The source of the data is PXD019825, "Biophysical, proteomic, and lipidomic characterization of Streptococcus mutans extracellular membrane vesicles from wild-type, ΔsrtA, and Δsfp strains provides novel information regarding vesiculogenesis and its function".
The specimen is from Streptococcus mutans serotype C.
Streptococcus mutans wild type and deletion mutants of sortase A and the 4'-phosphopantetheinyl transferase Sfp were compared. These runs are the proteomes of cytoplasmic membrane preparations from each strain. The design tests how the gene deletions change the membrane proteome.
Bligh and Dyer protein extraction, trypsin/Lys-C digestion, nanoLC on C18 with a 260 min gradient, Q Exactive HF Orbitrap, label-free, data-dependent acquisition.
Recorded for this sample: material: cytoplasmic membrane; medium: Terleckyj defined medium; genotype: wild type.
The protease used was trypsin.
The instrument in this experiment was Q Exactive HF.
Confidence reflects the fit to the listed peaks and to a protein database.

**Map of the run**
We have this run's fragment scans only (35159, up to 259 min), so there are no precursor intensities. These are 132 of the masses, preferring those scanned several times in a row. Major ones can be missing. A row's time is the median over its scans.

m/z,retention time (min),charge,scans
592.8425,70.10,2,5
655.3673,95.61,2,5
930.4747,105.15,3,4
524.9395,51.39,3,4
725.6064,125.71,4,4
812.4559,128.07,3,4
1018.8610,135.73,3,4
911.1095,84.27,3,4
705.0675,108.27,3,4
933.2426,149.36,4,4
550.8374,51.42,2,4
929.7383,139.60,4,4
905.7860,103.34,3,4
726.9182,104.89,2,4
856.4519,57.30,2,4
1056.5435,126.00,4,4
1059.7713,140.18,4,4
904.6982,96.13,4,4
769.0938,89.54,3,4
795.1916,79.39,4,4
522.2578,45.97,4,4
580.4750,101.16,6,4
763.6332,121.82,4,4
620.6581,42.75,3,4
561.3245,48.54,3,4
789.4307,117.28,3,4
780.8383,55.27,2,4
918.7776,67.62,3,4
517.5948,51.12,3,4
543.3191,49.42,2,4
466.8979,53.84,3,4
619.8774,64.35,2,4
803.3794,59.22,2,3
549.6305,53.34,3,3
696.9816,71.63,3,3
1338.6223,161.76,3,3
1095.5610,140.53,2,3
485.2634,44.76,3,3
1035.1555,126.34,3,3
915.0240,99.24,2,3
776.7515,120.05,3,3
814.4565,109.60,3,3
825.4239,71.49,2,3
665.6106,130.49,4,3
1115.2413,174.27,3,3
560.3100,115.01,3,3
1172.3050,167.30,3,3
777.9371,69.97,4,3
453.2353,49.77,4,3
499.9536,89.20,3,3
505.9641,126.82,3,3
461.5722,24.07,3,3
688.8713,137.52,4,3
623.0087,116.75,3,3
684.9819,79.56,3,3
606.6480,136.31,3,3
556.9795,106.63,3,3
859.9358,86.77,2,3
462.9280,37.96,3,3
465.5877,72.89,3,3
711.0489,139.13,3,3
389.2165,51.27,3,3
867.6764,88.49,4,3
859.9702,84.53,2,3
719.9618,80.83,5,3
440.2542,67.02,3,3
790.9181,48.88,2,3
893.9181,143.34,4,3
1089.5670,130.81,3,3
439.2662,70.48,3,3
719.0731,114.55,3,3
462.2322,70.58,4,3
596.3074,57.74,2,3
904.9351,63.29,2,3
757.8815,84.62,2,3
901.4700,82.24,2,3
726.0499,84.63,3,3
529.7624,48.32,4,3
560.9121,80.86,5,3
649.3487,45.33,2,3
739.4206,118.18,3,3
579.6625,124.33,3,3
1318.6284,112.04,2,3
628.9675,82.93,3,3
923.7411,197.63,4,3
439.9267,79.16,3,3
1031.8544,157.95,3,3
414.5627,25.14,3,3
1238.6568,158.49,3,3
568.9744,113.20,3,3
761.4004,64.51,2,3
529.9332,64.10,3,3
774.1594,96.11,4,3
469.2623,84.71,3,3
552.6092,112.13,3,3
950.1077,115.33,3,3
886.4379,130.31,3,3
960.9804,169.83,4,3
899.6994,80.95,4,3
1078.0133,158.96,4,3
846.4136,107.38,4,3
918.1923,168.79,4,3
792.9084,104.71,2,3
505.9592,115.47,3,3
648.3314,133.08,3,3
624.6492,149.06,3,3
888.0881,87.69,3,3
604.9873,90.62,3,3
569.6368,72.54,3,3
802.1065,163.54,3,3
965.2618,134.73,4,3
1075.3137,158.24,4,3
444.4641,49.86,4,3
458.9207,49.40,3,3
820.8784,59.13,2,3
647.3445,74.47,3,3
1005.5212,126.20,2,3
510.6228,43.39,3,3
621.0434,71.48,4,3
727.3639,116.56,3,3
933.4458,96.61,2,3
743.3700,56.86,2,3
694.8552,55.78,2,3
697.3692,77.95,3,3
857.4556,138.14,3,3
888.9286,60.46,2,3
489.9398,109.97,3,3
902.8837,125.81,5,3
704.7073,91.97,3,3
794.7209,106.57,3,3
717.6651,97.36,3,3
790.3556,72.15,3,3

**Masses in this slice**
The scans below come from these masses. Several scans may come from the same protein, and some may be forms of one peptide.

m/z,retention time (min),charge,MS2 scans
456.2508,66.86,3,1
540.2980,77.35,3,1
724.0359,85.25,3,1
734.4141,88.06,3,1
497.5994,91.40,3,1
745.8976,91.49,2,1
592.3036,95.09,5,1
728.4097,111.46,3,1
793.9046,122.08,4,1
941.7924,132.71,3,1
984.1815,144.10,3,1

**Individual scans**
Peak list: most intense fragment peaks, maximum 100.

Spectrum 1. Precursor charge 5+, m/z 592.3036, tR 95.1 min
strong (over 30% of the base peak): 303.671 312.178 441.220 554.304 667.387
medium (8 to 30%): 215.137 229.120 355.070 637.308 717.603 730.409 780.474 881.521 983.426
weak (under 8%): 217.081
Ions assigned: TI internal = 215.14 | DT internal = 217.08 | ID internal = 229.12 | y2 = 312.18 | y3 = 441.22 | y4 = 554.30 | y5 = 667.39 | y6 = 780.47 | y7 = 881.52
Sequences that fit:
#1 SGQDTIDLIDHLHQTAETTTIIIEHR [60%]
#2 anything else [40%]
Protein: Putative ABC transporter ATP-binding protein SMU_1934c (sdcBA, Q93D97), if the peptide is right

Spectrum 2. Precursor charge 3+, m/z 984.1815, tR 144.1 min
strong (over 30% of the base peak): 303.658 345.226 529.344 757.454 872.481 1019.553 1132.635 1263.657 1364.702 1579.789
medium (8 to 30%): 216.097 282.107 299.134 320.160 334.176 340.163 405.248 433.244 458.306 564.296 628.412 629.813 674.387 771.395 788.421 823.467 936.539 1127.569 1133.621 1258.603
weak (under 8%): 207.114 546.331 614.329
Ions assigned: SQ internal = 216.10 | GYV internal = 320.16 | b3 = 334.18 | QNP internal = 340.16 | y3 = 345.23 | a4 = 405.25 | b4 = 433.24 | y4 = 458.31 | y5 = 529.34 | b5 = 546.33 | y6 = 628.41 | b6 = 674.39 | y7 = 757.45 | b7-NH3 = 771.40 | b7 = 788.42 | y8 = 872.48 | y9 = 1019.55 | b10 = 1127.57 | y10 = 1132.64 | b11 = 1258.60 | y11 = 1263.66 | y12 = 1364.70 | y14 = 1579.79
Sequences that fit:
#1 IGYVLQNPNQMISQTMIFDEVALGLR [99%]
Protein: Putative ABC transporter ATP-binding protein SMU_1934c (sdcBA, Q93D97)

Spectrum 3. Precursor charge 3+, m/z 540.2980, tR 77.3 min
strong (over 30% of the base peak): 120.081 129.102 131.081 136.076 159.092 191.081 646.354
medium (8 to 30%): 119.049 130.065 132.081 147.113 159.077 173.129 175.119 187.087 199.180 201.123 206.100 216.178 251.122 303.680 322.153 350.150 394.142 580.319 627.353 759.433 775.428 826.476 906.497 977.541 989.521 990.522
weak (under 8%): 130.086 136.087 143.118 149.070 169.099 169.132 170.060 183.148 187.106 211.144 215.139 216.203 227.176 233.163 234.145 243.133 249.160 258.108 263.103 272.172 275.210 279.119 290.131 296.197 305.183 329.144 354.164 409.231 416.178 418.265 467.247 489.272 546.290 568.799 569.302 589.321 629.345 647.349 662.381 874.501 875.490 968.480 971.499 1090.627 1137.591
Ions assigned: immonium F = 120.08 | y1-H2O = 129.10 | y1-NH3 = 130.09 | a2 = 131.08 | y1 = 147.11 | b2 = 159.08 | y2 = 275.21 | AQE internal = 329.14 | b4 = 416.18 | y9^2 = 489.27 | y5 = 589.32 | y6 = 646.35 | y7 = 759.43 | y8 = 906.50 | y9 = 977.54 | y10 = 1090.63
Sequences that fit:
#1 SAQEIIAFIGNAEKK [99%]
Protein: 2,3,4,5-tetrahydropyridine-2,6-dicarboxylate N-acetyltransferase (dapH, Q8DVY7)

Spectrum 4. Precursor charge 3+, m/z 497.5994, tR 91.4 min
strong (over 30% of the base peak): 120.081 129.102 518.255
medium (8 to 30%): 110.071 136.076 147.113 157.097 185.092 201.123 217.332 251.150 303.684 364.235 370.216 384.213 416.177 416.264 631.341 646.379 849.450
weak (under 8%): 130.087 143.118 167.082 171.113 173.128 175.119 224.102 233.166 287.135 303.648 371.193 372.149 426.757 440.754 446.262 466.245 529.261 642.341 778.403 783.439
Relative to scan 3, the neutral mass is about 128.10 Da lighter. The peaks in common include that scan's b4 and y1. Shifted by that mass: that scan's y6 to 518.26 (y5 here), y7 to 631.34 (y6 here), y8 to 778.40 (y7 here), y9 to 849.45 (y8 here).
Ions assigned: immonium F = 120.08 | y1-H2O = 129.10 | y1-NH3 = 130.09 | IG-CO internal = 143.12 | y1 = 147.11 | IG internal = 171.11 | b3 = 287.14 | QEI internal = 371.19 | GNAE internal = 372.15 | b4 = 416.18 | y5 = 518.26 | b5 = 529.26 | y6 = 631.34 | b6 = 642.34 | y7 = 778.40 | y8 = 849.45
Sequences that fit:
#1 SAQEIIAFIGNAEK [99%]
Protein: 2,3,4,5-tetrahydropyridine-2,6-dicarboxylate N-acetyltransferase (dapH, Q8DVY7)

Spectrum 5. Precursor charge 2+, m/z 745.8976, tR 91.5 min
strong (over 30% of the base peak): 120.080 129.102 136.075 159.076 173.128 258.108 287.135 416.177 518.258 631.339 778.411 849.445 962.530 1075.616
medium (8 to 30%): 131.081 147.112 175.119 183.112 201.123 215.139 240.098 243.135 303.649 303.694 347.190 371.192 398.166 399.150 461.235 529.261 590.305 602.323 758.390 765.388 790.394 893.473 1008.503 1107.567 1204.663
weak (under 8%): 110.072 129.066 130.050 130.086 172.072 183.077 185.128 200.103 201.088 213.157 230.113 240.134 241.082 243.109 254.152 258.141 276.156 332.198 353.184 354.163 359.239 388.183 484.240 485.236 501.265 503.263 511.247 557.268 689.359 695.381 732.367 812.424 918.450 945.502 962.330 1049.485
Same neutral mass as scan 4, at another charge and at about the same time. Shared peaks include that scan's b3, b4, b5, y1, y5, y6, y7 and y8.
Ions assigned: immonium F = 120.08 | y1-H2O = 129.10 | y1-NH3 = 130.09 | a2 = 131.08 | y1 = 147.11 | b2 = 159.08 | GN internal = 172.07 | AE-H2O internal = 183.08 | IA internal = 185.13 | AQ internal = 200.10 | AE internal = 201.09 | EI-CO internal = 215.14 | QE-CO internal = 230.11 | QE-H2O internal = 240.10 | GNA internal = 243.11 | EI internal = 243.14 | QE internal = 258.11 | y2-H2O = 258.14 | y2 = 276.16 | b3 = 287.14 | IAF internal = 332.20 | y3 = 347.19 | QEI-H2O internal = 353.18 | QEI internal = 371.19 | a4 = 388.18 | b4-H2O = 398.17 | b4-NH3 = 399.15 | b4 = 416.18 | y4 = 461.24 | a5 = 501.27 | b5-H2O = 511.25 | y5 = 518.26 | b5 = 529.26 | y6 = 631.34 | b7-H2O = 695.38 | y7 = 778.41 | y8 = 849.45 | y9-NH3 = 945.50 | y9 = 962.53 | y10 = 1075.62 | y11 = 1204.66
Sequences that fit:
#1 SAQEIIAFIGNAEK [99%]
Protein: 2,3,4,5-tetrahydropyridine-2,6-dicarboxylate N-acetyltransferase (dapH, Q8DVY7)

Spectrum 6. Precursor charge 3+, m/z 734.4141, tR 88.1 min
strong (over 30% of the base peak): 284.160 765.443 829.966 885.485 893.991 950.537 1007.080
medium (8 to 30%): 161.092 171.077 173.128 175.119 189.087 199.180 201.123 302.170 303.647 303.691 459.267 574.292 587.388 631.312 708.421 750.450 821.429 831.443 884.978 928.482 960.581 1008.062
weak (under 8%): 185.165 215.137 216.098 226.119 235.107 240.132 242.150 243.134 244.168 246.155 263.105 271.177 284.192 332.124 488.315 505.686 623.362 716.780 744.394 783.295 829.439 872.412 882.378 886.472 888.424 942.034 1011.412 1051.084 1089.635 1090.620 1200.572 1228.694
Ions assigned: a2 = 161.09 | b2-H2O = 171.08 | SL-CO internal = 173.13 | y1 = 175.12 | b2 = 189.09 | SL internal = 201.12 | LQ internal = 242.15 | y2-NH3 = 271.18 | b3-H2O = 284.16 | b3 = 302.17 | y4 = 488.32 | y5 = 587.39 | y10^2 = 623.36 | y12^2 = 708.42 | y6 = 750.45 | y13^2 = 765.44 | y14^2 = 829.97 | y15-H2O^2 = 884.98 | y15-NH3^2 = 885.49 | y15^2 = 893.99 | y16-NH3^2 = 942.03 | y16^2 = 950.54 | y8 = 960.58 | y17^2 = 1007.08 | y9 = 1089.64 | y10-NH3 = 1228.69
Sequences that fit:
#1 TSLLQENGIREPLYVTVLR [99%]
Protein: Putative ABC transporter ATP-binding protein SMU_1934c (sdcBA, Q93D97)

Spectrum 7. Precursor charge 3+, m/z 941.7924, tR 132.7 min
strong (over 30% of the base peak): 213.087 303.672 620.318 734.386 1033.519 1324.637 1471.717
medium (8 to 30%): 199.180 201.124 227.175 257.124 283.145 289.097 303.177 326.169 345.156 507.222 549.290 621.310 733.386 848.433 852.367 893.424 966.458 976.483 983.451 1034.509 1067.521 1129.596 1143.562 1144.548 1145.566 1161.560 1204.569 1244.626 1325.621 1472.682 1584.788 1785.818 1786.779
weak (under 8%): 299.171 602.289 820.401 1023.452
Ions assigned: IS internal = 201.12 | AGQ internal = 257.12 | C[Carbamidomethyl]Q internal = 289.10 | GQI internal = 299.17 | b3 = 345.16 | y5 = 549.29 | y6 = 620.32 | b7 = 820.40 | y8 = 848.43 | b8-NH3 = 966.46 | y9 = 976.48 | b8 = 983.45 | y10 = 1033.52 | y11-H2O = 1143.56 | y11-NH3 = 1144.55 | y11 = 1161.56 | y12 = 1324.64 | y13 = 1471.72 | y14 = 1584.79
Sequences that fit:
#1 ALC[Carbamidomethyl]QFISYAGQIFYQGQDIASDSIK [99%]
Protein: Putative ABC transporter ATP-binding protein SMU_1934c (sdcBA, Q93D97)

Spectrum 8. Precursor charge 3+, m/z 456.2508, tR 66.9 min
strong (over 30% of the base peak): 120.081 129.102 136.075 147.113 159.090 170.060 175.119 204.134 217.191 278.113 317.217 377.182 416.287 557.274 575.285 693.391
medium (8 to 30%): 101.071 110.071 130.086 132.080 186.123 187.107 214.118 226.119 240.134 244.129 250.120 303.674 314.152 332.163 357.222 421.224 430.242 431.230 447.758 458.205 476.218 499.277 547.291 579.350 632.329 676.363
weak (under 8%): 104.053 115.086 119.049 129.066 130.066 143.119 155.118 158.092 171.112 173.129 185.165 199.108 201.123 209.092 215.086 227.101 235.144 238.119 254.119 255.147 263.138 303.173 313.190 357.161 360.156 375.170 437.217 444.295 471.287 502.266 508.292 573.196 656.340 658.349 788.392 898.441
Ions assigned: immonium M = 104.05 | y1-H2O = 129.10 | y1-NH3 = 130.09 | immonium Y = 136.08 | LG-CO internal = 143.12 | y1 = 147.11 | LG internal = 171.11 | TV-CO internal = 173.13 | y2-H2O = 186.12 | y2-NH3 = 187.11 | TV internal = 201.12 | y2 = 204.13 | VN internal = 214.12 | b2-H2O = 226.12 | b2-NH3 = 227.10 | YV-CO internal = 235.14 | b2 = 244.13 | NY-CO internal = 250.12 | YV internal = 263.14 | NY internal = 278.11 | MTV-H2O internal = 314.15 | y3 = 317.22 | MTV internal = 332.16 | b3-H2O = 357.16 | b3 = 375.17 | VNY internal = 377.18 | y4 = 416.29 | MTVV internal = 431.23 | b4-H2O = 458.21 | b4 = 476.22 | a5 = 547.29 | b5-H2O = 557.27 | b5 = 575.29 | y5 = 579.35 | b6-H2O = 656.34 | y6-NH3 = 676.36 | y6 = 693.39 | b7 = 788.39
Sequences that fit:
#1 DKMTVVNYVLGK [99%]
Protein: Peptidyl-tRNA hydrolase (pth, A0AAX1K2A4)

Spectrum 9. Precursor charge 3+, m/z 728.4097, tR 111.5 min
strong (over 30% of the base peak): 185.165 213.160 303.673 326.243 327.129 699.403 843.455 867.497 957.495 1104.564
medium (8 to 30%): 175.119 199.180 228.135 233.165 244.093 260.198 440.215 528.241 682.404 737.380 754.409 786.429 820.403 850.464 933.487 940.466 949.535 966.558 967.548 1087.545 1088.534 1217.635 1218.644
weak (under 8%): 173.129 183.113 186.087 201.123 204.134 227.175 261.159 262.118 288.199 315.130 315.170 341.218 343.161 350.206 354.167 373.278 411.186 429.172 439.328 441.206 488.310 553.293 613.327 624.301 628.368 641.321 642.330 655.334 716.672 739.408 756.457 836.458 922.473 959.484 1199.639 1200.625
Ions assigned: a2 = 185.17 | GQ internal = 186.09 | IL-CO internal = 199.18 | b2 = 213.16 | IL internal = 227.18 | IN internal = 228.14 | LF-CO internal = 233.17 | NE internal = 244.09 | y2 = 260.20 | LF internal = 261.16 | FN internal = 262.12 | EGQ internal = 315.13 | b3 = 326.24 | PND internal = 327.13 | LIN internal = 341.22 | NDL internal = 343.16 | y6^2 = 350.21 | y3 = 373.28 | NEGQ internal = 429.17 | b4 = 439.33 | PNDL internal = 440.22 | y4 = 488.31 | PNDLL internal = 553.29 | b6 = 682.40 | y6 = 699.40 | y7 = 786.43 | y8 = 843.46 | b8-NH3 = 850.46 | b8 = 867.50 | y9-NH3 = 940.47 | b9-NH3 = 949.54 | y9 = 957.50 | b9 = 966.56 | y10-NH3 = 1087.55 | y10 = 1104.56 | y11-H2O = 1199.64 | y11-NH3 = 1200.63 | y11 = 1217.64 | y11 isotope = 1218.64
Sequences that fit:
#1 VILINEGQVLFNGSPNDLLK [99%]
Protein: Putative ABC transporter ATP-binding protein SMU_1934c (sdcBA, Q93D97)

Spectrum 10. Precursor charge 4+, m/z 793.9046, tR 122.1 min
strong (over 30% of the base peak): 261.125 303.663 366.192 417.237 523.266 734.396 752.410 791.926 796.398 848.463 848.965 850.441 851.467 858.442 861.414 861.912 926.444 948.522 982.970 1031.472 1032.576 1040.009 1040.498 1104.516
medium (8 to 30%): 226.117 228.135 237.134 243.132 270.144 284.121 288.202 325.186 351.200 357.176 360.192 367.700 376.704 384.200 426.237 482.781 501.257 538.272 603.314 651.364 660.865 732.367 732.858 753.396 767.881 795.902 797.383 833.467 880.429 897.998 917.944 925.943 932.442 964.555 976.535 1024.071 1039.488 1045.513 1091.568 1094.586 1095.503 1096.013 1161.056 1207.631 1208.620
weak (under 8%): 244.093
Ions assigned: none made
Sequences that fit: no confident match

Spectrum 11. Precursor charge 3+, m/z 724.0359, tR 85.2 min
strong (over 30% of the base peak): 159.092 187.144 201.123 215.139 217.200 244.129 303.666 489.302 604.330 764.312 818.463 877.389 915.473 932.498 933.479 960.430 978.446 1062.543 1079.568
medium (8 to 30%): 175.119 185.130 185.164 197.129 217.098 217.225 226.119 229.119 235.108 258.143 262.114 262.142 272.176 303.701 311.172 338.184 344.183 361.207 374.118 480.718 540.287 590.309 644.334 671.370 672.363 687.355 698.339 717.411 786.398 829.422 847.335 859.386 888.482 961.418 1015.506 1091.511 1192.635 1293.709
Ions assigned: IT-CO internal = 187.14 | IT-H2O internal = 197.13 | LD-CO internal = 201.12 | IT internal = 215.14 | LD internal = 229.12 | a2 = 235.11 | y2-H2O = 244.13 | KE internal = 258.14 | y2 = 262.14 | y3-NH3 = 344.18 | y3 = 361.21 | EDE internal = 374.12 | b8-H2O^2 = 480.72 | y4 = 489.30 | y9^2 = 540.29 | y5 = 604.33 | y6 = 717.41 | b6 = 764.31 | y7 = 818.46 | b7-H2O = 859.39 | b7 = 877.39 | y8-NH3 = 915.47 | y8 = 932.50 | b8-H2O = 960.43 | b8-NH3 = 961.42 | b8 = 978.45 | y9-NH3 = 1062.54 | y9 = 1079.57 | b9 = 1091.51 | y10 = 1192.64 | y11 = 1293.71
Sequences that fit:
#1 FDKEDEITIFNTLDKVDK [99%]
Protein: Peptidyl-tRNA hydrolase (pth, A0AAX1K2A4)

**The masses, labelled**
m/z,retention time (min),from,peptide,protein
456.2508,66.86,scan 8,DKMTVVNYVLGK,pth
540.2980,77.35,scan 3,SAQEIIAFIGNAEKK,dapH
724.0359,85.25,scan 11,FDKEDEITIFNTLDKVDK,pth
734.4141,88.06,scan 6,TSLLQENGIREPLYVTVLR,sdcBA
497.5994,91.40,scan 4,SAQEIIAFIGNAEK,dapH
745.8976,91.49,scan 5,SAQEIIAFIGNAEK,dapH
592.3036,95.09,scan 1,SGQDTIDLIDHLHQTAETTTIIIEHR (uncertain),"sdcBA, if the peptide is right"
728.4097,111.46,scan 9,VILINEGQVLFNGSPNDLLK,sdcBA
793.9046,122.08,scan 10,unknown,-
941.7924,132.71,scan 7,ALC[Carbamidomethyl]QFISYAGQIFYQGQDIASDSIK,sdcBA
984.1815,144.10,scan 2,IGYVLQNPNQMISQTMIFDEVALGLR,sdcBA

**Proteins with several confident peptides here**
- Scans 2, 6, 7 and 9: 4 peptides of Putative ABC transporter ATP-binding protein SMU_1934c (sdcBA, Q93D97). These scans cover residues 216-254, 340-364 and 370-395 of its 558 residues. Scan 1 may belong here too.
- Scans 3, 4 and 5: 2 peptides of 2,3,4,5-tetrahydropyridine-2,6-dicarboxylate N-acetyltransferase (dapH, Q8DVY7). These scans cover residues 7-21 of its 232 residues.
- Scans 8 and 11: 2 peptides of Peptidyl-tRNA hydrolase (pth, A0AAX1K2A4). These scans cover residues 140-169 of its 189 residues.